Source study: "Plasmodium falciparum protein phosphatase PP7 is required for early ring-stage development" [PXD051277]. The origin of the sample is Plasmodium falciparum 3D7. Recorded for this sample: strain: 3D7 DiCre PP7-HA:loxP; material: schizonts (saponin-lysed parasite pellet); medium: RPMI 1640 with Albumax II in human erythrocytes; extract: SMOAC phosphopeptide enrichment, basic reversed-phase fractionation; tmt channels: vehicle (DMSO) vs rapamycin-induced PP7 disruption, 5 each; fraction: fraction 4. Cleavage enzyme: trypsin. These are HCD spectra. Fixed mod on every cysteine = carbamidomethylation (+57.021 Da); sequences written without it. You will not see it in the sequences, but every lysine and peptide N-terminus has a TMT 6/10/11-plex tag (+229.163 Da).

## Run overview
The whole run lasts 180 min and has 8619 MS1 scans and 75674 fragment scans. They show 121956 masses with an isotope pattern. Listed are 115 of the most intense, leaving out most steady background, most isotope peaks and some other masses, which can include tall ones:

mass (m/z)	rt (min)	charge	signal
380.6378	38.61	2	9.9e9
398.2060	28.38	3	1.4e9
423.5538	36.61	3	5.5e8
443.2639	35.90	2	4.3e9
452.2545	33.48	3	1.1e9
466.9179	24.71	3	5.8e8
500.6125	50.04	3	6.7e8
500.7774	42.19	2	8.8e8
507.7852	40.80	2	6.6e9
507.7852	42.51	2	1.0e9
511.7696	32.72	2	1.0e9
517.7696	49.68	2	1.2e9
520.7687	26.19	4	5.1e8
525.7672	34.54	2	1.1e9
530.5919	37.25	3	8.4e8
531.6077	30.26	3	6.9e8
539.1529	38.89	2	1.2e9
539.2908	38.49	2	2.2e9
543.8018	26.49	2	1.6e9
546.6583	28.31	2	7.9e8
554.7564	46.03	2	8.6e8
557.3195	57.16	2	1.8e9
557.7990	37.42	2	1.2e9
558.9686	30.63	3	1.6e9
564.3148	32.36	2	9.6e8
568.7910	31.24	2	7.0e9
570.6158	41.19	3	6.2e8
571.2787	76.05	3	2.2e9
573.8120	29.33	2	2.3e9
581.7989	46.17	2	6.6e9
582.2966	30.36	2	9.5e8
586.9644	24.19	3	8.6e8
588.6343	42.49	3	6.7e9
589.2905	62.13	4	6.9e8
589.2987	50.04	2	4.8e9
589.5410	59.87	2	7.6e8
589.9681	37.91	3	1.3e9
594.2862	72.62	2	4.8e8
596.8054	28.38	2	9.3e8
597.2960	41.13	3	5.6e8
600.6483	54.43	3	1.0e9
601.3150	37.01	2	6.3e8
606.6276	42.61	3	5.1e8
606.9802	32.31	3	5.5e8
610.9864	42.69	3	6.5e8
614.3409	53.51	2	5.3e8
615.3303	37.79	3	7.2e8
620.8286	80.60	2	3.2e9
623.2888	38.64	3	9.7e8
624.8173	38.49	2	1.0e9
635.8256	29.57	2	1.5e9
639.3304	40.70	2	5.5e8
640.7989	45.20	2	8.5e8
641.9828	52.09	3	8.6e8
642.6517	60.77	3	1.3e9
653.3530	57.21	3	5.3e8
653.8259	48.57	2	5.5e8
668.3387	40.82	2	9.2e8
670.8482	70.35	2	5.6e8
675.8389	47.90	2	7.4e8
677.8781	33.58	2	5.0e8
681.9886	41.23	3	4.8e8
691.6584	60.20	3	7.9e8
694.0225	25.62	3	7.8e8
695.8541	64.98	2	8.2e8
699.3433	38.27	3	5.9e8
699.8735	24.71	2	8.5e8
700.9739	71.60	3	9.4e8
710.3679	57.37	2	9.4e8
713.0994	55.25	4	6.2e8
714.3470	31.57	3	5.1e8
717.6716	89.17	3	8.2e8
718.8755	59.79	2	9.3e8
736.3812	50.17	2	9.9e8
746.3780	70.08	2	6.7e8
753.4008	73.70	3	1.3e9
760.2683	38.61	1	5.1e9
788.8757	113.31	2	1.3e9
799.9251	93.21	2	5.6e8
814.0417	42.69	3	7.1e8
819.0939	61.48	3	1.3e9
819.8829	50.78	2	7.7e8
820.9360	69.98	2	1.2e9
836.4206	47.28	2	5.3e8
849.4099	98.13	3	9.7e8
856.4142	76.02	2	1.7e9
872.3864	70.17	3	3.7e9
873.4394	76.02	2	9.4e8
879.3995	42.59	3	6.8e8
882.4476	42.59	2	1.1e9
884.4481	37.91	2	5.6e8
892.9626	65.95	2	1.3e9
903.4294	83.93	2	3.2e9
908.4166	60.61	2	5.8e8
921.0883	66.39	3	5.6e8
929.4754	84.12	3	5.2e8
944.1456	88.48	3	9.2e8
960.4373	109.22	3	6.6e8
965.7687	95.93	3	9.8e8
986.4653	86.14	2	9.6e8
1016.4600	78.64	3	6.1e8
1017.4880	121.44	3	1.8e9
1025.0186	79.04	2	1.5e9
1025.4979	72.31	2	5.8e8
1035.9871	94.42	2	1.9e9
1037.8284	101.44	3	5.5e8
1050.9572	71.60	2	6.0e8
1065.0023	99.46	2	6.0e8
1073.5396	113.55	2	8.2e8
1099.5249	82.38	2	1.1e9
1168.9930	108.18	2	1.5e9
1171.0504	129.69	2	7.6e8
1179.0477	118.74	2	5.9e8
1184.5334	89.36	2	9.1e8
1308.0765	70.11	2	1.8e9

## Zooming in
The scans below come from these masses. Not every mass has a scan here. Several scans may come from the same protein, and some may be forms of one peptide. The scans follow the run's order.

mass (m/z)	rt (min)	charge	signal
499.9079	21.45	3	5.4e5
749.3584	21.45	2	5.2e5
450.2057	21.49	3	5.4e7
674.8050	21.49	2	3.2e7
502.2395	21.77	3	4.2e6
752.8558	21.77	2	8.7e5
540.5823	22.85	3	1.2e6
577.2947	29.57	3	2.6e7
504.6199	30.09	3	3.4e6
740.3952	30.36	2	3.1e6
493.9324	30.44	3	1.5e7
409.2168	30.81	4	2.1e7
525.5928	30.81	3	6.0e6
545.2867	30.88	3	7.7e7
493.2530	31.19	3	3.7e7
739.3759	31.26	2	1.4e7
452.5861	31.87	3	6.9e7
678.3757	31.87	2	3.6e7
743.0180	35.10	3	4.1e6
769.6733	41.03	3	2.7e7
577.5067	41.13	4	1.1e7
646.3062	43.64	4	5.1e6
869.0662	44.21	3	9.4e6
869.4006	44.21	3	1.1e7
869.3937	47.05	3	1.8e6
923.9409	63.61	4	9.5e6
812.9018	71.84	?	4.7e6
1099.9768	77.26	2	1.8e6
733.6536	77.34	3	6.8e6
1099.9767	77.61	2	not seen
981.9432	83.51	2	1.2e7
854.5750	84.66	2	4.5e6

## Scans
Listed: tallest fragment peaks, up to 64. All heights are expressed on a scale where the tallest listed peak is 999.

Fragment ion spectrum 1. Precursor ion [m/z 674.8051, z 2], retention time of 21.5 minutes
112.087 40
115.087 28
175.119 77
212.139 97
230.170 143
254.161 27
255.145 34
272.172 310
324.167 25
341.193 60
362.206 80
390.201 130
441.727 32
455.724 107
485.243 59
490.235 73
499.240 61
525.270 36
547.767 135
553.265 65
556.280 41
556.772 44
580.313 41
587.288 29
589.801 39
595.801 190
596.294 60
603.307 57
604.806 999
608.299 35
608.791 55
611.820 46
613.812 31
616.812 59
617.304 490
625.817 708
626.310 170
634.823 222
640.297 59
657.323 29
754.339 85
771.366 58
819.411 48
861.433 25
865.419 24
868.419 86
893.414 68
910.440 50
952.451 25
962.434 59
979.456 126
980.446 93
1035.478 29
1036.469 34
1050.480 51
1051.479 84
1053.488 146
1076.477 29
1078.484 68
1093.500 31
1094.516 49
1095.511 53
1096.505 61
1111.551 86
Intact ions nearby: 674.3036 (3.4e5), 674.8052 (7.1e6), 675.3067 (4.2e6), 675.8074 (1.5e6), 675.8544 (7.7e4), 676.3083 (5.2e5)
Rank 1: CYSNRS(ph)PR, probability 99%
Source protein: RNA-binding protein, putative (PF3D7_1004400, Q8IJZ3)
Matched peaks: 175.12 (y1+ +R) | 272.17 (y2+ +P) | 390.20 (b1+ +C) | 553.27 (b2+ +Y) | 640.30 (b3+ +S) | 754.34 (b4+ +N) | 910.44 (b5+ +R) | 455.72 (b5++) | 254.16 (y2-H2O+) | 255.15 (y2-NH3+) | 341.19 (y3-H3PO4+) | 861.43 (y7-H3PO4+) | 893.41 (b5-NH3+) | 979.46 (b6-H3PO4+) | 490.24 (b6-H3PO4++) | 362.21 (a1+) | 525.27 (a2+) | 625.82 (prec-H3PO4++) | 112.09 (imm R-NH3) | 230.17 (cleaved tag)

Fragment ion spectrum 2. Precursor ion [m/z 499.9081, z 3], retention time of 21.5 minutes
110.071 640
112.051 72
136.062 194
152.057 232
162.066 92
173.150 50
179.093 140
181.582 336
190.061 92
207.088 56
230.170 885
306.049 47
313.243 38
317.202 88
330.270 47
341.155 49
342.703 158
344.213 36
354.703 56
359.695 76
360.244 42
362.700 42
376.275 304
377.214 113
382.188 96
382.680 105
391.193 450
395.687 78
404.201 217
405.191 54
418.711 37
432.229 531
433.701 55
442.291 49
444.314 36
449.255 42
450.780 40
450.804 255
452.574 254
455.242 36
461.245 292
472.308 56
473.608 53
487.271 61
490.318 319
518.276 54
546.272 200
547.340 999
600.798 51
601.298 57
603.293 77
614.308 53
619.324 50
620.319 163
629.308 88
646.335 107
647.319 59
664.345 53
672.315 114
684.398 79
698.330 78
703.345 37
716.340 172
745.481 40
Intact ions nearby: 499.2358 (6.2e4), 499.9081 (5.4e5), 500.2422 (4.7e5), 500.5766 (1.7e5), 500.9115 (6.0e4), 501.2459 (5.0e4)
Rank 1: SDNTS(ph)HGNK, probability 98%
Source protein: RNA-binding protein, putative (PF3D7_1004400, Q8IJZ3)
Matched peaks: 376.28 (y1+ +K) | 490.32 (y2+ +N) | 547.34 (y3+ +G) | 684.40 (y4+ +H) | 342.70 (y4++) | 317.20 (b1+ +S) | 432.23 (b2+ +D) | 546.27 (b3+ +N) | 647.32 (b4+ +T) | 472.31 (y2-H2O+) | 377.21 (y5-H3PO4++) | 629.31 (b4-H2O+) | 716.34 (b5-H3PO4+) | 518.28 (a3+) | 619.32 (a4+) | 110.07 (imm H) | 230.17 (cleaved tag)

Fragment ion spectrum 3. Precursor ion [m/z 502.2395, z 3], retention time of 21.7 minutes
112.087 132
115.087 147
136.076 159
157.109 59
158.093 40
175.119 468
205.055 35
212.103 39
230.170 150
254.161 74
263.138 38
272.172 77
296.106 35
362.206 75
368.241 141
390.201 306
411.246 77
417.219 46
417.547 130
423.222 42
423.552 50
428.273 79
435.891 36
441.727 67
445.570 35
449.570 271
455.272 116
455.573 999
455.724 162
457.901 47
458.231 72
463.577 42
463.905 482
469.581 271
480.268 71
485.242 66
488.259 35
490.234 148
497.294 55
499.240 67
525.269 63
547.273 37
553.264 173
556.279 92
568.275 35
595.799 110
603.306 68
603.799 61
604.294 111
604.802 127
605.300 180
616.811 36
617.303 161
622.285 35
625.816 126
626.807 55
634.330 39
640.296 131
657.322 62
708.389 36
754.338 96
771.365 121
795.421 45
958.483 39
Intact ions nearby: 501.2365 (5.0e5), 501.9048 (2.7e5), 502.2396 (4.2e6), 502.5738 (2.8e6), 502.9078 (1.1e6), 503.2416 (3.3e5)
Against scan 1, the neutral mass is about 156.10 Da heavier. Shared peaks include scan 1's b1+, b2+, b3+, b4+, b5++ and y1+. Moved by the same mass: that scan's y2+ to 428.27 (y3+ here).
Rank 1: CYSNRS(ph)PRR, probability 99%
Source protein: RNA-binding protein, putative (PF3D7_1004400, Q8IJZ3)
Matched peaks: 175.12 (y1+ +R) | 428.27 (y3+ +PR) | 390.20 (b1+ +C) | 553.26 (b2+ +Y) | 640.30 (b3+ +S) | 754.34 (b4+ +N) | 455.72 (b5++ +R) | 157.11 (y1-H2O+) | 158.09 (y1-NH3+) | 411.25 (y3-NH3+) | 497.29 (y4-H3PO4+) | 622.29 (b3-H2O+) | 490.23 (b6-H3PO4++) | 616.81 (b8-H3PO4++) | 362.21 (a1+) | 525.27 (a2+) | 469.58 (prec-H3PO4+++) | 112.09 (imm R-NH3) | 136.08 (imm Y) | 230.17 (cleaved tag)

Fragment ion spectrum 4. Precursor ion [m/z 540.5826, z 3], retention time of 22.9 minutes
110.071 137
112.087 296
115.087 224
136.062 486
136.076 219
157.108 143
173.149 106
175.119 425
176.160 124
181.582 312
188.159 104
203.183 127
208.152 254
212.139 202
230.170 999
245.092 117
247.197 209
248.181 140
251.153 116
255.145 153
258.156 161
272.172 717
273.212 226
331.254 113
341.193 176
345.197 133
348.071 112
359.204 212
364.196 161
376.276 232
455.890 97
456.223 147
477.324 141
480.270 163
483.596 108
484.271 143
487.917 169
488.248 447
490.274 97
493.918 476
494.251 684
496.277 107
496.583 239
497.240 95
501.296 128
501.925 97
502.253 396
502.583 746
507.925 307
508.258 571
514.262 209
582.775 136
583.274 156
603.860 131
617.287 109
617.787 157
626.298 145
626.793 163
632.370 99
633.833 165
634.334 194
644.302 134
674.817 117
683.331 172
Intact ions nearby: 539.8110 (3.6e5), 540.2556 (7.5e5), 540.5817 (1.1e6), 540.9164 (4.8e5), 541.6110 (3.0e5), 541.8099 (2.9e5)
Rank 1: DRCYSNRS(ph)PR, probability 65%; or DRCYS(ph)NRSPR, probability 30%
Source protein: RNA-binding protein, putative (PF3D7_1004400, Q8IJZ3)
Matched peaks for the first candidate: 175.12 (y1+ +R) | 272.17 (y2+ +P) | 345.20 (b1+ +D) | 501.30 (b2+ +R) | 251.15 (b2++) | 157.11 (y1-H2O+) | 255.15 (y2-NH3+) | 341.19 (y3-H3PO4+) | 484.27 (b2-NH3+) | 644.30 (b3-NH3+) | 582.78 (b7-NH3++) | 507.93 (prec-H3PO4+++) | 112.09 (imm R-NH3) | 136.08 (imm Y) | 230.17 (cleaved tag) | 583.27 (b7-NH3++ 13C)

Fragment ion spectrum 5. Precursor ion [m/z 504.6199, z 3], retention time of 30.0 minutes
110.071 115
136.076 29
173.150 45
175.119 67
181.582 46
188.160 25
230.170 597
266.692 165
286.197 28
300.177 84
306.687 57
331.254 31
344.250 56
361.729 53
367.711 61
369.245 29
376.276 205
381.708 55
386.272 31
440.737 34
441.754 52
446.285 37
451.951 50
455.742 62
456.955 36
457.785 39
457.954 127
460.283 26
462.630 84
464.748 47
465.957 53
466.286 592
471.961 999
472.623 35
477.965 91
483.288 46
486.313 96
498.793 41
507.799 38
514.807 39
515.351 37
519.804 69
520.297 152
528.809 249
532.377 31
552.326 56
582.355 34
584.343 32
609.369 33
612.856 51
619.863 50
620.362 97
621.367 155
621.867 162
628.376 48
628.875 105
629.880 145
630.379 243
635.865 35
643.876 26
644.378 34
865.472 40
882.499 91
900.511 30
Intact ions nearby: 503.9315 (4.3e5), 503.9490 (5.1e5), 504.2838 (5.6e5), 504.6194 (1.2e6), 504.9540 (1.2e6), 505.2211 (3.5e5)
Rank 1: RNVS(ph)VDRK, probability 99%
Source protein: RNA-binding protein, putative (PF3D7_1004400, Q8IJZ3)
Matched peaks: 376.28 (y1+ +K) | 532.38 (y2+ +R) | 266.69 (y2++) | 386.27 (b1+ +R) | 515.35 (y2-NH3+) | 630.38 (y3-NH3+) | 457.79 (y6-H3PO4++) | 514.81 (y7-H3PO4++) | 483.29 (b2-NH3+) | 582.36 (b3-NH3+) | 882.50 (b6-H3PO4+) | 441.75 (b6-H3PO4++) | 519.80 (b7-H3PO4++) | 471.96 (prec-H3PO4+++) | 230.17 (cleaved tag)

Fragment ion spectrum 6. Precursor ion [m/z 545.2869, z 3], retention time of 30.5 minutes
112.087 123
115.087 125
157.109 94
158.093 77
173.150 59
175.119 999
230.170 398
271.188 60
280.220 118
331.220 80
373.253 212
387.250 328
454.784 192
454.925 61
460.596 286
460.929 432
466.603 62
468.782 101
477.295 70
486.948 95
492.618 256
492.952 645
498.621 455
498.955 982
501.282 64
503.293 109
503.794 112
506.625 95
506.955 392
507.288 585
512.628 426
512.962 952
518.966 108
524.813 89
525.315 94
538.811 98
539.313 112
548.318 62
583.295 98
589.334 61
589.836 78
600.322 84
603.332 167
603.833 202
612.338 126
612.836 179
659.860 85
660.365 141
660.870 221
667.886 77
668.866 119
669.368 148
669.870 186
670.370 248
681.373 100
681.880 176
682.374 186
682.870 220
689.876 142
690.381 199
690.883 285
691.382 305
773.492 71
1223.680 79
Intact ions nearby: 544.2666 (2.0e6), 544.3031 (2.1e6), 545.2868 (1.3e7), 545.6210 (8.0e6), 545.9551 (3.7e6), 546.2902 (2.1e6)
Rank 1: KGEYS(ph)AERR, probability 99%
Source protein: RNA-binding protein, putative (PF3D7_1004400, Q8IJZ3)
Matched peaks: 175.12 (y1+ +R) | 331.22 (y2+ +R) | 773.49 (b3+ +KGE) | 387.25 (b3++) | 468.78 (b4++ +Y) | 157.11 (y1-H2O+) | 158.09 (y1-NH3+) | 600.32 (y5-H3PO4+) | 503.29 (b5-H3PO4++) | 538.81 (b6-H3PO4++) | 603.33 (b7-H3PO4++) | 512.63 (prec-H3PO4+++) | 112.09 (imm R-NH3) | 230.17 (cleaved tag) | 503.79 (b5-H3PO4++ 13C) | 539.31 (b6-H3PO4++ 13C) | 603.83 (b7-H3PO4++ 13C)

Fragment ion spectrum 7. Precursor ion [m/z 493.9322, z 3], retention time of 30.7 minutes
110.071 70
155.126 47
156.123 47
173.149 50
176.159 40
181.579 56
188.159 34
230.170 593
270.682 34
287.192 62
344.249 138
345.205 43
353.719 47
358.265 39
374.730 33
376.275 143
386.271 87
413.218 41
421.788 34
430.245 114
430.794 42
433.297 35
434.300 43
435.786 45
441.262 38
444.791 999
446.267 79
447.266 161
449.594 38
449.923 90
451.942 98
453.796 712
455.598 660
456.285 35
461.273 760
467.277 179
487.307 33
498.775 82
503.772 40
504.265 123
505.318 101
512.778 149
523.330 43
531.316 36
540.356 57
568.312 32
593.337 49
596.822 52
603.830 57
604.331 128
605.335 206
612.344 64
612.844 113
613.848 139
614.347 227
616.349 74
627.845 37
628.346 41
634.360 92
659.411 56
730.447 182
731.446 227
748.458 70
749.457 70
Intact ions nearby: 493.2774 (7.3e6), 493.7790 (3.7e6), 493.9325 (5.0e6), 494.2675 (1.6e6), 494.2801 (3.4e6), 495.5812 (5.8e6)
Rank 1: RHS(ph)REEK, probability 99%
Source protein: RNA-binding protein, putative (PF3D7_1004400, Q8IJZ3)
Matched peaks: 376.28 (y1+ +K) | 505.32 (y2+ +E) | 634.36 (y3+ +E) | 386.27 (b1+ +R) | 523.33 (b2+ +H) | 358.27 (y1-H2O+) | 487.31 (y2-H2O+) | 616.35 (y3-H2O+) | 430.25 (y5-H3PO4++) | 498.78 (y6-H3PO4++) | 748.46 (b4-H3PO4+) | 374.73 (b4-H3PO4++) | 503.77 (b6-H3PO4++) | 461.27 (prec-H3PO4+++) | 110.07 (imm H) | 230.17 (cleaved tag)

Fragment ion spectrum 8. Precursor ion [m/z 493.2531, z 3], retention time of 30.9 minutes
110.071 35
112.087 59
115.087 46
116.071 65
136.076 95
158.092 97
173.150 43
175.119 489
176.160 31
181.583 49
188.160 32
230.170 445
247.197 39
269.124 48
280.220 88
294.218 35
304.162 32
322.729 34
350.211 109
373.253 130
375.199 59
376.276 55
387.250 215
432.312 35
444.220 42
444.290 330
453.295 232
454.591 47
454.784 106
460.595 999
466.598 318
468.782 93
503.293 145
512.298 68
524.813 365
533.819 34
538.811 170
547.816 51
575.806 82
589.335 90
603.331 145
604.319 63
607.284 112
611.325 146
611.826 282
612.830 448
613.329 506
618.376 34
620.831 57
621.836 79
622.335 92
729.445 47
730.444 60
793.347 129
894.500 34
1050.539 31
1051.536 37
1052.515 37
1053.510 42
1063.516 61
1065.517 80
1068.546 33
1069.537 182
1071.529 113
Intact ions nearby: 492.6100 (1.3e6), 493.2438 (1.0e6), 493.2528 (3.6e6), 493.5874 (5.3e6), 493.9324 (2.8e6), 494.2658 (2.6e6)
Relative to scan 6, the neutral mass is about 156.10 Da lighter. Shared peaks include that scan's b3++, b4++ and y1+.
Rank 1: KGEYS(ph)AER, probability 99%
Source protein: RNA-binding protein, putative (PF3D7_1004400, Q8IJZ3)
Matched peaks: 175.12 (y1+ +R) | 304.16 (y2+ +E) | 375.20 (y3+ +A) | 294.22 (b1++ +K) | 322.73 (b2++ +G) | 387.25 (b3++ +E) | 468.78 (b4++ +Y) | 158.09 (y1-NH3+) | 444.22 (y4-H3PO4+) | 607.28 (y5-H3PO4+) | 793.35 (y7-H3PO4+) | 503.29 (b5-H3PO4++) | 538.81 (b6-H3PO4++) | 603.33 (b7-H3PO4++) | 460.60 (prec-H3PO4+++) | 112.09 (imm R-NH3) | 136.08 (imm Y) | 230.17 (cleaved tag)

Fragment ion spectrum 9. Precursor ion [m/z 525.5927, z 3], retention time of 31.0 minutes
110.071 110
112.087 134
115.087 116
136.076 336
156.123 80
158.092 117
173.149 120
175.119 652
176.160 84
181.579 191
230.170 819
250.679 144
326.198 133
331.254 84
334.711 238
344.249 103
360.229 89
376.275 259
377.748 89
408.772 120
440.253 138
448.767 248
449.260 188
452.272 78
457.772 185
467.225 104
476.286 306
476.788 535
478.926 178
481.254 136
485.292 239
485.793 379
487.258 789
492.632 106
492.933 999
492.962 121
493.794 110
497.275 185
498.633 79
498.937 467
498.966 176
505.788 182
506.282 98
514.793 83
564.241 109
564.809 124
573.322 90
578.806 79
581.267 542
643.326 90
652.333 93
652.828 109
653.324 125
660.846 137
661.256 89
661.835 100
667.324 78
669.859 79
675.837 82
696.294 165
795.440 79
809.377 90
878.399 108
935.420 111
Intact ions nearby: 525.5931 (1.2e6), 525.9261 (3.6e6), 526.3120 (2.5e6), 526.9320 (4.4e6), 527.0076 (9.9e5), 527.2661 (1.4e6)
Rank 1: RRGS(ph)LDNYER, probability 99%
Source protein: RNA-binding protein, putative (PF3D7_1004400, Q8IJZ3)
Matched peaks: 175.12 (y1+ +R) | 467.23 (y3+ +YE) | 581.27 (y4+ +N) | 696.29 (y5+ +D) | 809.38 (y6+ +L) | 158.09 (y1-NH3+) | 564.24 (y4-NH3+) | 878.40 (y7-H3PO4+) | 935.42 (y8-H3PO4+) | 334.71 (b4-H3PO4++) | 448.77 (b6-H3PO4++) | 505.79 (b7-H3PO4++) | 492.93 (prec-H3PO4+++) | 112.09 (imm R-NH3) | 136.08 (imm Y) | 230.17 (cleaved tag)

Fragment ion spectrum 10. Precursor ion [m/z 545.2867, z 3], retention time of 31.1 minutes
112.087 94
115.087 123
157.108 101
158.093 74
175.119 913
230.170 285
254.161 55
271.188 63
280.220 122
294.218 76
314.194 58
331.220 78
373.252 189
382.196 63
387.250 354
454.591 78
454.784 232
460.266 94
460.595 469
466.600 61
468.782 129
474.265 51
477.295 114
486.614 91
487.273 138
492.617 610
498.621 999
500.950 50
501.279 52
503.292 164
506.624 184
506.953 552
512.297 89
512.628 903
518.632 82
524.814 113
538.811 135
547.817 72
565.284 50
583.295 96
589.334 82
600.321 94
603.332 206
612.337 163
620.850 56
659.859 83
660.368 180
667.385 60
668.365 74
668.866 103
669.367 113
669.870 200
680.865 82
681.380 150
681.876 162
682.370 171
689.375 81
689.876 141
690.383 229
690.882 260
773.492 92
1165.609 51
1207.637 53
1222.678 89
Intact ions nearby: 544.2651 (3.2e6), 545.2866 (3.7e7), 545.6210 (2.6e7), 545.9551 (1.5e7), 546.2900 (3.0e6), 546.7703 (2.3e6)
Same precursor as scan 6. Shared peaks include that scan's b3+, b3++, b4++, y1+ and y2+.
Rank 1: KGEYS(ph)AERR, probability 99%
Source protein: RNA-binding protein, putative (PF3D7_1004400, Q8IJZ3)
Matched peaks: 175.12 (y1+ +R) | 331.22 (y2+ +R) | 460.27 (y3+ +E) | 294.22 (b1++ +K) | 773.49 (b3+ +GE) | 387.25 (b3++) | 468.78 (b4++ +Y) | 157.11 (y1-H2O+) | 158.09 (y1-NH3+) | 314.19 (y2-NH3+) | 600.32 (y5-H3PO4+) | 382.20 (y6-H3PO4++) | 503.29 (b5-H3PO4++) | 538.81 (b6-H3PO4++) | 603.33 (b7-H3PO4++) | 681.38 (b8-H3PO4++) | 512.63 (prec-H3PO4+++) | 112.09 (imm R-NH3) | 230.17 (cleaved tag) | 681.88 (b8-H3PO4++ 13C)

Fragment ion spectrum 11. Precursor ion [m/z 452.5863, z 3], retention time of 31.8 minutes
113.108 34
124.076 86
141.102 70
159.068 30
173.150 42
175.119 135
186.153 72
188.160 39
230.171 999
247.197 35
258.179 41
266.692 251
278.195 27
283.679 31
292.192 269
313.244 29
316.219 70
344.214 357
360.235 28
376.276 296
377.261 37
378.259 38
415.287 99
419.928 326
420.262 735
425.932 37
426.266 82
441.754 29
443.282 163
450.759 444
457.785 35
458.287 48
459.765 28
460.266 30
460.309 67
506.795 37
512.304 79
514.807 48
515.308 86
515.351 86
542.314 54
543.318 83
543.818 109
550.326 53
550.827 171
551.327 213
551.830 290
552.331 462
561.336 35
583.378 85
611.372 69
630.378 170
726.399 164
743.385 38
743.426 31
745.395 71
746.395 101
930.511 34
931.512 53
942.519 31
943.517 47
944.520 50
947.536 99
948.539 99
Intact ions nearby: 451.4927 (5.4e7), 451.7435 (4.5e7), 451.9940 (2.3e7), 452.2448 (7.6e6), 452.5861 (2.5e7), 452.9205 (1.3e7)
Rank 1: NVS(ph)VDRK, probability 99%
Source protein: RNA-binding protein, putative (PF3D7_1004400, Q8IJZ3)
Matched peaks: 376.28 (y1+ +K) | 266.69 (y2++ +R) | 344.21 (b1+ +N) | 443.28 (b2+ +V) | 515.35 (y2-NH3+) | 258.18 (y2-NH3++) | 630.38 (y3-NH3+) | 457.79 (y6-H3PO4++) | 512.30 (b3-H3PO4+) | 611.37 (b4-H3PO4+) | 726.40 (b5-H3PO4+) | 441.75 (b6-H3PO4++) | 316.22 (a1+) | 415.29 (a2+) | 419.93 (prec-H3PO4+++) | 230.17 (cleaved tag)

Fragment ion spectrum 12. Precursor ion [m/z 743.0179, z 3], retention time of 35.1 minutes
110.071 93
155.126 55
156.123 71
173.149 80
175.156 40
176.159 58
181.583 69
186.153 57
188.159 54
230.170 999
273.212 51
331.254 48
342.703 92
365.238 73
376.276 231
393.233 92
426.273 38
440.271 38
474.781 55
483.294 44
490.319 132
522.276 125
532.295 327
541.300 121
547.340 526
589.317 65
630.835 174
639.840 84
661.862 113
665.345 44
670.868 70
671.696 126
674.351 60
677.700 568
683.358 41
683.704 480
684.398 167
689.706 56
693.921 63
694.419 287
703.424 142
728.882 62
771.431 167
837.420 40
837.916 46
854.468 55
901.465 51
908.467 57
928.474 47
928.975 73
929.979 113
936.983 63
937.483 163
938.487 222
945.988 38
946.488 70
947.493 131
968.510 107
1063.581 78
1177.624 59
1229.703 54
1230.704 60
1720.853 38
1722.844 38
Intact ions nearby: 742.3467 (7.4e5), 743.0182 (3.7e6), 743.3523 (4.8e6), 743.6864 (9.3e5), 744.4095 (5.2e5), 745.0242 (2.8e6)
Rank 1: YEKS(ph)DNTS(ph)HGNK, probability 50%; or YEKS(ph)DNT(ph)SHGNK, probability 50%
Source protein: RNA-binding protein, putative (PF3D7_1004400, Q8IJZ3)
Matched peaks for the first candidate: 376.28 (y1+ +K) | 490.32 (y2+ +N) | 547.34 (y3+ +G) | 684.40 (y4+ +H) | 342.70 (y4++) | 393.23 (b1+ +Y) | 522.28 (b2+ +E) | 440.27 (b3++ +K) | 854.47 (y6-H3PO4+) | 968.51 (y7-H3PO4+) | 474.78 (b4-H3PO4++) | 1063.58 (b5-H3PO4+) | 532.30 (b5-H3PO4++) | 1177.62 (b6-H3PO4+) | 589.32 (b6-H3PO4++) | 639.84 (b7-H3PO4++) | 365.24 (a1+) | 110.07 (imm H) | 230.17 (cleaved tag)

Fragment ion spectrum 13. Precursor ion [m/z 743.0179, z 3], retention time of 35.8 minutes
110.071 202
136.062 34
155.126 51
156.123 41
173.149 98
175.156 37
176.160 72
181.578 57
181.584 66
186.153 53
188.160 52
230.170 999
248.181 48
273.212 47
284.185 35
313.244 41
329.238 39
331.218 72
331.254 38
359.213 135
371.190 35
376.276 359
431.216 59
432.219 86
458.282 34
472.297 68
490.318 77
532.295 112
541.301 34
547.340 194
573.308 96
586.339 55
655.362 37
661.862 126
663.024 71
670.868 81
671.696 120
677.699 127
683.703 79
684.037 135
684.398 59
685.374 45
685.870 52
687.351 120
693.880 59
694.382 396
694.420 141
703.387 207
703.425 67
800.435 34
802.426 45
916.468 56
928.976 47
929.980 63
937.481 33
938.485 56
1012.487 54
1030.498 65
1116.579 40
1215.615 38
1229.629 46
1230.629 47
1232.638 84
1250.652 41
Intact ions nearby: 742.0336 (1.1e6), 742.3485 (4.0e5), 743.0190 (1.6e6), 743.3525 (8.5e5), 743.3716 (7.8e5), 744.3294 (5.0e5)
Rank 1: YEKS(ph)DNTS(ph)HGNK, probability 40%; or YEKS(ph)DNT(ph)SHGNK, probability 25%; or YEKSDNT(ph)S(ph)HGNK, probability 10%; or Y(ph)EKS(ph)DNTSHGNK, probability 5%; or something unlisted, probability 20%
Source protein: RNA-binding protein, putative (PF3D7_1004400, Q8IJZ3)
Matched peaks for the first candidate: 376.28 (y1+ +K) | 490.32 (y2+ +N) | 547.34 (y3+ +G) | 684.40 (y4+ +H) | 532.30 (b5-H3PO4++) | 110.07 (imm H) | 230.17 (cleaved tag)

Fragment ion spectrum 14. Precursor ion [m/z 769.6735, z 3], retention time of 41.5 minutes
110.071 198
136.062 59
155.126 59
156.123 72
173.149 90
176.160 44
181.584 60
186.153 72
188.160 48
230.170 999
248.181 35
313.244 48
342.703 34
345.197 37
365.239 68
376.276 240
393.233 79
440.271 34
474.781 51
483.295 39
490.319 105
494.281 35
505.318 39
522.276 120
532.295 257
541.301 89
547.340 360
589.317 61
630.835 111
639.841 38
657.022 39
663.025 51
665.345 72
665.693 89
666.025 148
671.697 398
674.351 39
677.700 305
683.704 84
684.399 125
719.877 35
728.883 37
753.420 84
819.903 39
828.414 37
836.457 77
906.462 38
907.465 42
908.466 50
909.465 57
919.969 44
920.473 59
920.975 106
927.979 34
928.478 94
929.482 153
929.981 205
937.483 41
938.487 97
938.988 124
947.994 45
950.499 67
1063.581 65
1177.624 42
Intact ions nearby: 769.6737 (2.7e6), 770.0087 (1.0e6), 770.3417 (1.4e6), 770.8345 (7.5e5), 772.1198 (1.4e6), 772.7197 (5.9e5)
Compared with scan 2, the neutral mass is about 809.30 Da heavier. Shared peaks include scan 2's y1+, y2+, y3+, y4+ and y4++.
Rank 1: YEKS(ph)DNT(ph)S(ph)HGNK, probability 99%
Source protein: RNA-binding protein, putative (PF3D7_1004400, Q8IJZ3)
Matched peaks: 376.28 (y1+ +K) | 490.32 (y2+ +N) | 547.34 (y3+ +G) | 684.40 (y4+ +H) | 342.70 (y4++) | 393.23 (b1+ +Y) | 522.28 (b2+ +E) | 440.27 (b3++ +K) | 753.42 (y5-H3PO4+) | 474.78 (b4-H3PO4++) | 1063.58 (b5-H3PO4+) | 532.30 (b5-H3PO4++) | 1177.62 (b6-H3PO4+) | 589.32 (b6-H3PO4++) | 365.24 (a1+) | 494.28 (a2+) | 110.07 (imm H) | 230.17 (cleaved tag)

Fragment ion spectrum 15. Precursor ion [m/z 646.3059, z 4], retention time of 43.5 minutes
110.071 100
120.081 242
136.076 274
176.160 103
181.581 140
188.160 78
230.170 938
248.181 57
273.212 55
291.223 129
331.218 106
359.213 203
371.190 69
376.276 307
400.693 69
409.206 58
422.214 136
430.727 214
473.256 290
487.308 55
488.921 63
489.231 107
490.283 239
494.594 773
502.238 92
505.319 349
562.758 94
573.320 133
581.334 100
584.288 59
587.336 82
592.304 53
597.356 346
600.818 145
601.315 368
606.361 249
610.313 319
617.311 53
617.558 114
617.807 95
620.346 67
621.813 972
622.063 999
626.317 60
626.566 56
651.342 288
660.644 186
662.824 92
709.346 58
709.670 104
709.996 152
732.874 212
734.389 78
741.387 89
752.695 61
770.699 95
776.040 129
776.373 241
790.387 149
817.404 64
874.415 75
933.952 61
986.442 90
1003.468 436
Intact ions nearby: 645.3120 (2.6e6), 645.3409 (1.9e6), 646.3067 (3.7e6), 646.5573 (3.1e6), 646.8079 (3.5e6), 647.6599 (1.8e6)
Rank 1: ENQFS(ph)ADYTNRGRNDEK, probability 99%
Source protein: RNA-binding protein, putative (PF3D7_1004400, Q8IJZ3)
Matched peaks: 376.28 (y1+ +K) | 505.32 (y2+ +E) | 620.35 (y3+ +D) | 734.39 (y4+ +N) | 741.39 (y10++) | 494.59 (y10+++) | 359.21 (b1+ +E) | 473.26 (b2+ +N) | 601.32 (b3+ +Q) | 487.31 (y2-H2O+) | 600.82 (y8-NH3++) | 651.34 (y9-NH3++) | 732.87 (y10-NH3++) | 790.39 (y11-NH3++) | 584.29 (b3-NH3+) | 817.40 (b5-H3PO4+) | 1003.47 (b7-H3PO4+) | 331.22 (a1+) | 573.32 (a3+) | 621.81 (prec-H3PO4++++) | 120.08 (imm F) | 136.08 (imm Y) | 230.17 (cleaved tag) | 622.06 (prec-H3PO4++++ 13C)

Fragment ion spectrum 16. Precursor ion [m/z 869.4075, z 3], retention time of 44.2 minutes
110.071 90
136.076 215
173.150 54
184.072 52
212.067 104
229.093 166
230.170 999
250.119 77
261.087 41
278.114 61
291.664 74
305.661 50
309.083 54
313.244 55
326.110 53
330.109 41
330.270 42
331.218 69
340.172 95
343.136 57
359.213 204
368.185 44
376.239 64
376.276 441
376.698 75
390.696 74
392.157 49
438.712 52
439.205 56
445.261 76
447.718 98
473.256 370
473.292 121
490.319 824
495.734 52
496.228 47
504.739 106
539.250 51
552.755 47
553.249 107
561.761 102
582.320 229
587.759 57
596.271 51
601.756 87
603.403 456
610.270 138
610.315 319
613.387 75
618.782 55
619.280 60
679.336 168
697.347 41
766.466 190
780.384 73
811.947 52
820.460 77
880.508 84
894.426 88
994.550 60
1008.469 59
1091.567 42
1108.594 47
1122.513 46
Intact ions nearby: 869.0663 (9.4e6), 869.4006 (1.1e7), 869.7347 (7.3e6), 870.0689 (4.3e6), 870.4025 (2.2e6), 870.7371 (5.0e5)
Rank 1: ENHST(ph)NNNNYNNNYINK selected as M+1, probability 50%; or ENHS(ph)TNNNNYNNNYINK selected as M+1, probability 40%
Source protein: RNA-binding protein, putative (PF3D7_1004400, Q8IJZ3)
Matched peaks for the first candidate: 376.28 (y1+ +K) | 490.32 (y2+ +N) | 603.40 (y3+ +I) | 766.47 (y4+ +Y) | 880.51 (y5+ +N) | 994.55 (y6+ +N) | 1108.59 (y7+ +N) | 359.21 (b1+ +E) | 473.26 (b2+ +N) | 610.32 (b3+ +H) | 305.66 (b3++) | 697.35 (b4+ +S) | 473.29 (y2-NH3+) | 1091.57 (y7-NH3+) | 679.34 (b4-H2O+) | 340.17 (b4-H2O++) | 780.38 (b5-H3PO4+) | 390.70 (b5-H3PO4++) | 894.43 (b6-H3PO4+) | 447.72 (b6-H3PO4++) | 1008.47 (b7-H3PO4+) | 504.74 (b7-H3PO4++) | 1122.51 (b8-H3PO4+) | 561.76 (b8-H3PO4++) | 618.78 (b9-H3PO4++) | 331.22 (a1+) | 445.26 (a2+) | 582.32 (a3+) | 229.09 (int NN) | 250.12 (int NY-CO) | 278.11 (int NY) | 343.14 (int NNN) | 392.16 (int NNY) | 110.07 (imm H) | 136.08 (imm Y) | 230.17 (cleaved tag) | 619.28 (b9-H3PO4++ 13C)

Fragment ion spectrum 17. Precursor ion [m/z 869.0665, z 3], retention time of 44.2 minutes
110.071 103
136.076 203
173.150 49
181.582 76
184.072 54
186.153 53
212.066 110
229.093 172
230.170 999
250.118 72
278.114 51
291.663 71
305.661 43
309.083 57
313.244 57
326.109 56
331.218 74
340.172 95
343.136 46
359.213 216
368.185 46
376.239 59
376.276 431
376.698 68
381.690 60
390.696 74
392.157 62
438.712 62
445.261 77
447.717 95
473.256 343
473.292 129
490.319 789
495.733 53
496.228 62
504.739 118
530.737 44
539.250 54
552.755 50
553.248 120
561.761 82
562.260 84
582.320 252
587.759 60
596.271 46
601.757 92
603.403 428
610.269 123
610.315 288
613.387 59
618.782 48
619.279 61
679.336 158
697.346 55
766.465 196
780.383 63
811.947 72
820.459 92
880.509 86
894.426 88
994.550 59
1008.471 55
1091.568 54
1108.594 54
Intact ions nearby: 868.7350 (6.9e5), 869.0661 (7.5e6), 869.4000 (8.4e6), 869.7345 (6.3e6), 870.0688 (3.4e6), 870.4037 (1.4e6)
Rank 1: ENHS(ph)TNNNNYNNNYINK, probability 50%; or ENHST(ph)NNNNYNNNYINK, probability 50%
Source protein: RNA-binding protein, putative (PF3D7_1004400, Q8IJZ3)
Matched peaks for the first candidate: 376.28 (y1+ +K) | 490.32 (y2+ +N) | 603.40 (y3+ +I) | 766.47 (y4+ +Y) | 880.51 (y5+ +N) | 994.55 (y6+ +N) | 1108.59 (y7+ +N) | 359.21 (b1+ +E) | 473.26 (b2+ +N) | 610.32 (b3+ +H) | 305.66 (b3++) | 473.29 (y2-NH3+) | 1091.57 (y7-NH3+) | 679.34 (b4-H3PO4+) | 340.17 (b4-H3PO4++) | 780.38 (b5-H3PO4+) | 390.70 (b5-H3PO4++) | 894.43 (b6-H3PO4+) | 447.72 (b6-H3PO4++) | 1008.47 (b7-H3PO4+) | 504.74 (b7-H3PO4++) | 561.76 (b8-H3PO4++) | 618.78 (b9-H3PO4++) | 331.22 (a1+) | 445.26 (a2+) | 582.32 (a3+) | 229.09 (int NN) | 250.12 (int NY-CO) | 278.11 (int NY) | 343.14 (int NNN) | 392.16 (int NNY) | 110.07 (imm H) | 136.08 (imm Y) | 230.17 (cleaved tag) | 562.26 (b8-H3PO4++ 13C) | 619.28 (b9-H3PO4++ 13C)

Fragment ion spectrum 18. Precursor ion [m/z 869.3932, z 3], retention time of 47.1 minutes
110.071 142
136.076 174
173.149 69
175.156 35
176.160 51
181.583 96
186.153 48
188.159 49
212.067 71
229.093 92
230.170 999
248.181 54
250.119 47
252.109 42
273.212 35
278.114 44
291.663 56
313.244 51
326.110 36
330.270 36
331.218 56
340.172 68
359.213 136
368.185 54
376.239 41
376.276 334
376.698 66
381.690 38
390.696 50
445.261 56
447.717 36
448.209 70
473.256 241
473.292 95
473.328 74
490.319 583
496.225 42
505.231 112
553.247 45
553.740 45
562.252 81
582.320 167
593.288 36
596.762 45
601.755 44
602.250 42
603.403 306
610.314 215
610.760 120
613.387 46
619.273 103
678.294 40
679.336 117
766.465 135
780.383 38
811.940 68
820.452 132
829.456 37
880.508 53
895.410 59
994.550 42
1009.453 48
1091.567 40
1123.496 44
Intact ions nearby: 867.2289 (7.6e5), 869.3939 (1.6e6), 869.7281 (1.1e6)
Rank 1: ENHST(ph)N(deam)NNNYNNNYINK, probability 85%; or ENHST(ph)NN(deam)NNYNNNYINK, probability 5%
Source protein: RNA-binding protein, putative (PF3D7_1004400, Q8IJZ3)
Matched peaks for the first candidate: 376.28 (y1+ +K) | 490.32 (y2+ +N) | 603.40 (y3+ +I) | 766.47 (y4+ +Y) | 880.51 (y5+ +N) | 994.55 (y6+ +N) | 359.21 (b1+ +E) | 473.26 (b2+ +N) | 610.31 (b3+ +H) | 473.29 (y2-NH3+) | 1091.57 (y7-NH3+) | 593.29 (b3-NH3+) | 679.34 (b4-H2O+) | 340.17 (b4-H2O++) | 780.38 (b5-H3PO4+) | 390.70 (b5-H3PO4++) | 895.41 (b6-H3PO4+) | 448.21 (b6-H3PO4++) | 1009.45 (b7-H3PO4+) | 505.23 (b7-H3PO4++) | 1123.50 (b8-H3PO4+) | 562.25 (b8-H3PO4++) | 619.27 (b9-H3PO4++) | 331.22 (a1+) | 445.26 (a2+) | 582.32 (a3+) | 229.09 (int NN) | 250.12 (int NY-CO) | 252.11 (int NH) | 278.11 (int NY) | 110.07 (imm H) | 136.08 (imm Y) | 230.17 (cleaved tag)

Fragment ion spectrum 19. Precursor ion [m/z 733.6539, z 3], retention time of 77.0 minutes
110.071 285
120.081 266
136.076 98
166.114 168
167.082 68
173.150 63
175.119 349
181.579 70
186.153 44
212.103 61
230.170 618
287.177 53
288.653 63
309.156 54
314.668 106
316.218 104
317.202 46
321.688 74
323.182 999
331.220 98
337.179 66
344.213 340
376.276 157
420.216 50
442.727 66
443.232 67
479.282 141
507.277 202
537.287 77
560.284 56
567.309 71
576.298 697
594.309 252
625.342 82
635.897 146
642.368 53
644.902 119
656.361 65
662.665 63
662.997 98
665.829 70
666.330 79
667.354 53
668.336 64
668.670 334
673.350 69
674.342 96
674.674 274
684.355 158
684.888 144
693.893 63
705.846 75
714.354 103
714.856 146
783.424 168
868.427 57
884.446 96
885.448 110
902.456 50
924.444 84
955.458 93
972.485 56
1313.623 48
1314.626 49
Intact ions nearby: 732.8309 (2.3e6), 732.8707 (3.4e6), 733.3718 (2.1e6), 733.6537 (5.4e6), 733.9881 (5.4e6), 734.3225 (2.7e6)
Rank 1: NYS(ph)PPNFSNES(ph)IERR, probability 99%
Source protein: RNA-binding protein, putative (PF3D7_1004400, Q8IJZ3)
Matched peaks: 175.12 (y1+ +R) | 331.22 (y2+ +R) | 166.11 (y2++) | 287.18 (y4++ +IE) | 344.21 (b1+ +N) | 507.28 (b2+ +Y) | 443.23 (y3-NH3+) | 642.37 (y5-H3PO4+) | 321.69 (y5-H3PO4++) | 885.45 (y7-H3PO4+) | 972.49 (y8-H3PO4+) | 560.28 (y9-H3PO4++) | 665.83 (y11-H3PO4++) | 714.35 (y12-H3PO4++) | 576.30 (b3-H3PO4+) | 673.35 (b4-H3PO4+) | 884.45 (b6-H3PO4+) | 316.22 (a1+) | 479.28 (a2+) | 309.16 (int PPN) | 120.08 (imm F) | 136.08 (imm Y) | 230.17 (cleaved tag) | 666.33 (y11-H3PO4++ 13C) | 714.86 (y12-H3PO4++ 13C)

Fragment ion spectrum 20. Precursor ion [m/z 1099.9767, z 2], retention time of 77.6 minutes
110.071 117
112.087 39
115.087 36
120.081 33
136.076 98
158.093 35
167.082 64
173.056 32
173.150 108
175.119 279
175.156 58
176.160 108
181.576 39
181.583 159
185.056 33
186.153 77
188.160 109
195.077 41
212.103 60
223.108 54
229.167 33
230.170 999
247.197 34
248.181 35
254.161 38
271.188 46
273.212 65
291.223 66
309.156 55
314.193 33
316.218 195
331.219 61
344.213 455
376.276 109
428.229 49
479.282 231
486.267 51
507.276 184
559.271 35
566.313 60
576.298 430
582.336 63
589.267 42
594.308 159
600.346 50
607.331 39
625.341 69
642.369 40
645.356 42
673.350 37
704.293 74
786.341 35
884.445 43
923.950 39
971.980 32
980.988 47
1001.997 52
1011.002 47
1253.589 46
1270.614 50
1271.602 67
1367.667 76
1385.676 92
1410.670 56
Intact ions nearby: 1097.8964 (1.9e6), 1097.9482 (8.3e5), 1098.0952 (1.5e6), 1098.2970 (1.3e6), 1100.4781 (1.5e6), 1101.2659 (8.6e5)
Same neutral mass as scan 19, at another charge. Recurring here: scan 19's b1+, b2+, y1+ and y2+.
Rank 1: NYS(ph)PPNFSNES(ph)IERR, probability 50%; or NYSPPNFS(ph)NES(ph)IERR, probability 40%; or NYS(ph)PPNFS(ph)NESIERR, probability 10%
Source protein: RNA-binding protein, putative (PF3D7_1004400, Q8IJZ3)
Matched peaks for the first candidate: 175.12 (y1+ +R) | 331.22 (y2+ +R) | 344.21 (b1+ +N) | 507.28 (b2+ +Y) | 158.09 (y1-NH3+) | 314.19 (y2-NH3+) | 642.37 (y5-H3PO4+) | 576.30 (b3-H3PO4+) | 673.35 (b4-H3PO4+) | 884.45 (b6-H3PO4+) | 316.22 (a1+) | 479.28 (a2+) | 309.16 (int PPN) | 112.09 (imm R-NH3) | 120.08 (imm F) | 136.08 (imm Y) | 230.17 (cleaved tag)

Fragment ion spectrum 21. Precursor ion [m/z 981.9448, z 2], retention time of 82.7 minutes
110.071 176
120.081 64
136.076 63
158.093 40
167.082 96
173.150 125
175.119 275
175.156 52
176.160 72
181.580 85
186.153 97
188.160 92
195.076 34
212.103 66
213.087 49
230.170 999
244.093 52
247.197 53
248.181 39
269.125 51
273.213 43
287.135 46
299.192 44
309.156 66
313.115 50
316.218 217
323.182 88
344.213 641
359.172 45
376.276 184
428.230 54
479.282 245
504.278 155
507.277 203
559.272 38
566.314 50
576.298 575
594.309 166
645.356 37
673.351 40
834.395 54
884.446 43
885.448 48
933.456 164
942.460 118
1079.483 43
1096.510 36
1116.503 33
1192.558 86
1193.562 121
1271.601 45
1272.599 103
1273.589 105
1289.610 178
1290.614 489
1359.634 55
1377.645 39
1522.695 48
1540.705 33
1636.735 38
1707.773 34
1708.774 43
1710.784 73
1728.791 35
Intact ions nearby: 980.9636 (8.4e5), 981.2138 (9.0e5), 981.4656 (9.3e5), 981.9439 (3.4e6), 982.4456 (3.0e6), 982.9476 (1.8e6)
Relative to scan 19, this peptide measures about 236.06 Da lighter. Recurring here: scan 19's b1+, b2+ and y1+.
Rank 1: NYS(ph)PPNFSNESIER, probability 99%
Source protein: RNA-binding protein, putative (PF3D7_1004400, Q8IJZ3)
Matched peaks: 175.12 (y1+ +R) | 504.28 (y4+ +SIE) | 834.40 (y7+ +SNE) | 1192.56 (y10+ +PNF) | 1289.61 (y11+ +P) | 344.21 (b1+ +N) | 507.28 (b2+ +Y) | 158.09 (y1-NH3+) | 287.14 (y2-NH3+) | 1271.60 (y11-H2O+) | 576.30 (b3-H3PO4+) | 673.35 (b4-H3PO4+) | 884.45 (b6-H3PO4+) | 316.22 (a1+) | 479.28 (a2+) | 212.10 (int PN) | 244.09 (int NE) | 309.16 (int PPN) | 359.17 (int PNF) | 120.08 (imm F) | 136.08 (imm Y) | 230.17 (cleaved tag) | 885.45 (b6-H3PO4+ 13C) | 1193.56 (y10+ 13C)

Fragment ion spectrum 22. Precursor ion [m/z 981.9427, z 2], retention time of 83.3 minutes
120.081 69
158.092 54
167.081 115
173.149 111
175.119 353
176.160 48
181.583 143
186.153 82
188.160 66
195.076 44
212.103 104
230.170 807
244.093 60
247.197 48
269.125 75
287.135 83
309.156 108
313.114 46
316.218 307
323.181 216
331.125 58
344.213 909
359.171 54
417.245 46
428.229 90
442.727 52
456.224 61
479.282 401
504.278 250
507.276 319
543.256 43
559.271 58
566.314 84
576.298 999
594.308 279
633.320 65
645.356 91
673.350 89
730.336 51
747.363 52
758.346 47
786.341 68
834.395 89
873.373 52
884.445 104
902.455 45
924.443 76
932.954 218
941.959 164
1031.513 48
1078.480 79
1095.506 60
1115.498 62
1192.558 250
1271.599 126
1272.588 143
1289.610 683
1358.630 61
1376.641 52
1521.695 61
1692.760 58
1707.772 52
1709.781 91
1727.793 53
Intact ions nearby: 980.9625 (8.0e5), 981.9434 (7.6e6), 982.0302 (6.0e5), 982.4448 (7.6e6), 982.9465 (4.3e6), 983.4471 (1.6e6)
Same precursor as scan 21. Recurring here: scan 21's b1+, b2+, y1+, y4+, y7+, y10+ and y11+.
Rank 1: NYS(ph)PPNFSNESIER, probability 99%
Source protein: RNA-binding protein, putative (PF3D7_1004400, Q8IJZ3)
Matched peaks: 175.12 (y1+ +R) | 417.25 (y3+ +IE) | 504.28 (y4+ +S) | 633.32 (y5+ +E) | 747.36 (y6+ +N) | 834.40 (y7+ +S) | 1095.51 (y9+ +NF) | 1192.56 (y10+ +P) | 1289.61 (y11+ +P) | 344.21 (b1+ +N) | 507.28 (b2+ +Y) | 158.09 (y1-NH3+) | 287.14 (y2-NH3+) | 730.34 (y6-NH3+) | 1078.48 (y9-NH3+) | 1271.60 (y11-H2O+) | 1272.59 (y11-NH3+) | 1358.63 (y12-H3PO4+) | 1521.70 (y13-H3PO4+) | 576.30 (b3-H3PO4+) | 673.35 (b4-H3PO4+) | 884.45 (b6-H3PO4+) | 1031.51 (b7-H3PO4+) | 316.22 (a1+) | 479.28 (a2+) | 932.95 (prec-H3PO4++) | 212.10 (int PN) | 244.09 (int NE) | 309.16 (int PPN) | 313.11 (int SNE-H2O) | 331.13 (int SNE) | 359.17 (int PNF) | 456.22 (int PPNF) | 543.26 (int PPNFS) | 120.08 (imm F) | 230.17 (cleaved tag)

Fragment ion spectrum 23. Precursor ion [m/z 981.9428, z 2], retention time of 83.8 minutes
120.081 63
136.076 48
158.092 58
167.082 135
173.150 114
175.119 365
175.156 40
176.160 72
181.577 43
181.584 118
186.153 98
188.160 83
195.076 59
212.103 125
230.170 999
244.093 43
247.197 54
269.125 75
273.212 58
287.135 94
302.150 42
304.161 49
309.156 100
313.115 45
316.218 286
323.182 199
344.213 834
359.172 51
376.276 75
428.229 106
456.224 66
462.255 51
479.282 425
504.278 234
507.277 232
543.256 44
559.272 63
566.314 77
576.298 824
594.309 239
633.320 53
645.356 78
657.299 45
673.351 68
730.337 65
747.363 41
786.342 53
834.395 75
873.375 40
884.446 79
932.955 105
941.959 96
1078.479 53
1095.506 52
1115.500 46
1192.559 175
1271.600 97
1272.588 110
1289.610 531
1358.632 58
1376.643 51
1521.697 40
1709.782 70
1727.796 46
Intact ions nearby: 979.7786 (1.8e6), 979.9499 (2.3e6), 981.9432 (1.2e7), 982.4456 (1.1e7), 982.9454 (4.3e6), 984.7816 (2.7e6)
Same precursor as scan 22. Recurring here: that scan's y1+, y4+, y5+, y6+, y7+, y9+, y10+ and y11+.
Rank 1: NYS(ph)PPNFSNESIER, probability 99%
Source protein: RNA-binding protein, putative (PF3D7_1004400, Q8IJZ3)
Matched peaks: 175.12 (y1+ +R) | 304.16 (y2+ +E) | 504.28 (y4+ +SI) | 633.32 (y5+ +E) | 747.36 (y6+ +N) | 834.40 (y7+ +S) | 1095.51 (y9+ +NF) | 1192.56 (y10+ +P) | 1289.61 (y11+ +P) | 344.21 (b1+ +N) | 507.28 (b2+ +Y) | 158.09 (y1-NH3+) | 287.14 (y2-NH3+) | 730.34 (y6-NH3+) | 1078.48 (y9-NH3+) | 1271.60 (y11-H2O+) | 1272.59 (y11-NH3+) | 1358.63 (y12-H3PO4+) | 1521.70 (y13-H3PO4+) | 576.30 (b3-H3PO4+) | 673.35 (b4-H3PO4+) | 884.45 (b6-H3PO4+) | 316.22 (a1+) | 479.28 (a2+) | 932.96 (prec-H3PO4++) | 212.10 (int PN) | 244.09 (int NE) | 309.16 (int PPN) | 359.17 (int PNF) | 456.22 (int PPNF) | 543.26 (int PPNFS) | 657.30 (int PPNFSN) | 120.08 (imm F) | 136.08 (imm Y) | 230.17 (cleaved tag)

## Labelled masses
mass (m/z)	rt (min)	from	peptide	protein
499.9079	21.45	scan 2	SDNTS(ph)HGNK	RNA-binding protein, putative (Q8IJZ3)
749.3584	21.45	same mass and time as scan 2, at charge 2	SDNTS(ph)HGNK	RNA-binding protein, putative (Q8IJZ3)
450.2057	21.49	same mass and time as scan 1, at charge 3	CYSNRS(ph)PR	RNA-binding protein, putative (Q8IJZ3)
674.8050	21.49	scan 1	CYSNRS(ph)PR	RNA-binding protein, putative (Q8IJZ3)
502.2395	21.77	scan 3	CYSNRS(ph)PRR	RNA-binding protein, putative (Q8IJZ3)
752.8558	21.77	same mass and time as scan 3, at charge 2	CYSNRS(ph)PRR	RNA-binding protein, putative (Q8IJZ3)
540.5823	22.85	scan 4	DRCYSNRS(ph)PR (site uncertain)	RNA-binding protein, putative (Q8IJZ3)
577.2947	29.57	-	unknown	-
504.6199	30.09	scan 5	RNVS(ph)VDRK	RNA-binding protein, putative (Q8IJZ3)
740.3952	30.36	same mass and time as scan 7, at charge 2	RHS(ph)REEK	RNA-binding protein, putative (Q8IJZ3)
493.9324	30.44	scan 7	RHS(ph)REEK	RNA-binding protein, putative (Q8IJZ3)
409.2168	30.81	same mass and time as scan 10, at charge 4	KGEYS(ph)AERR	RNA-binding protein, putative (Q8IJZ3)
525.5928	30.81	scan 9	RRGS(ph)LDNYER	RNA-binding protein, putative (Q8IJZ3)
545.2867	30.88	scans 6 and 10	KGEYS(ph)AERR	RNA-binding protein, putative (Q8IJZ3)
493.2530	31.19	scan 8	KGEYS(ph)AER	RNA-binding protein, putative (Q8IJZ3)
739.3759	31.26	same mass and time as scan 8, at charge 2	KGEYS(ph)AER	RNA-binding protein, putative (Q8IJZ3)
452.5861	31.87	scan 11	NVS(ph)VDRK	RNA-binding protein, putative (Q8IJZ3)
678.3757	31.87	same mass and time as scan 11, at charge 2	NVS(ph)VDRK	RNA-binding protein, putative (Q8IJZ3)
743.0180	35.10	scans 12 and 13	YEKS(ph)DNTS(ph)HGNK (site uncertain)	RNA-binding protein, putative (Q8IJZ3)
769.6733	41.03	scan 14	YEKS(ph)DNT(ph)S(ph)HGNK	RNA-binding protein, putative (Q8IJZ3)
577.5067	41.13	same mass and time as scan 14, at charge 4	YEKS(ph)DNT(ph)S(ph)HGNK	RNA-binding protein, putative (Q8IJZ3)
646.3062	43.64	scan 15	ENQFS(ph)ADYTNRGRNDEK	RNA-binding protein, putative (Q8IJZ3)
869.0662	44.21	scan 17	ENHS(ph)TNNNNYNNNYINK (site uncertain)	RNA-binding protein, putative (Q8IJZ3)
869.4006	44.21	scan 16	ENHST(ph)NNNNYNNNYINK selected as M+1 (site uncertain)	RNA-binding protein, putative (Q8IJZ3)
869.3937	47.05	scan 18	ENHST(ph)N(deam)NNNYNNNYINK	RNA-binding protein, putative (Q8IJZ3)
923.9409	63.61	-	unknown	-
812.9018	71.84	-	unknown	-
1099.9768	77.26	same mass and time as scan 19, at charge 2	NYS(ph)PPNFSNES(ph)IERR	RNA-binding protein, putative (Q8IJZ3)
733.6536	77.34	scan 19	NYS(ph)PPNFSNES(ph)IERR	RNA-binding protein, putative (Q8IJZ3)
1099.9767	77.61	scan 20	NYS(ph)PPNFSNES(ph)IERR (site uncertain)	RNA-binding protein, putative (Q8IJZ3)
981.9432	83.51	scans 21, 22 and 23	NYS(ph)PPNFSNESIER	RNA-binding protein, putative (Q8IJZ3)
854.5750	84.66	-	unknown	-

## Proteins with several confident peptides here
- Scans 1, 2, 3, 4, 5, 6, 7, 8, 9, 10, 11, 12, 13, 14, 15, 16, 17, 18, 19, 20, 21, 22 and 23: 15 peptides of RNA-binding protein, putative (PF3D7_1004400, Q8IJZ3). These scans cover residues 9-17, 31-42, 91-100, 130-147, 170-186, 195-211, 216-222 and 423-437 of its 880 residues.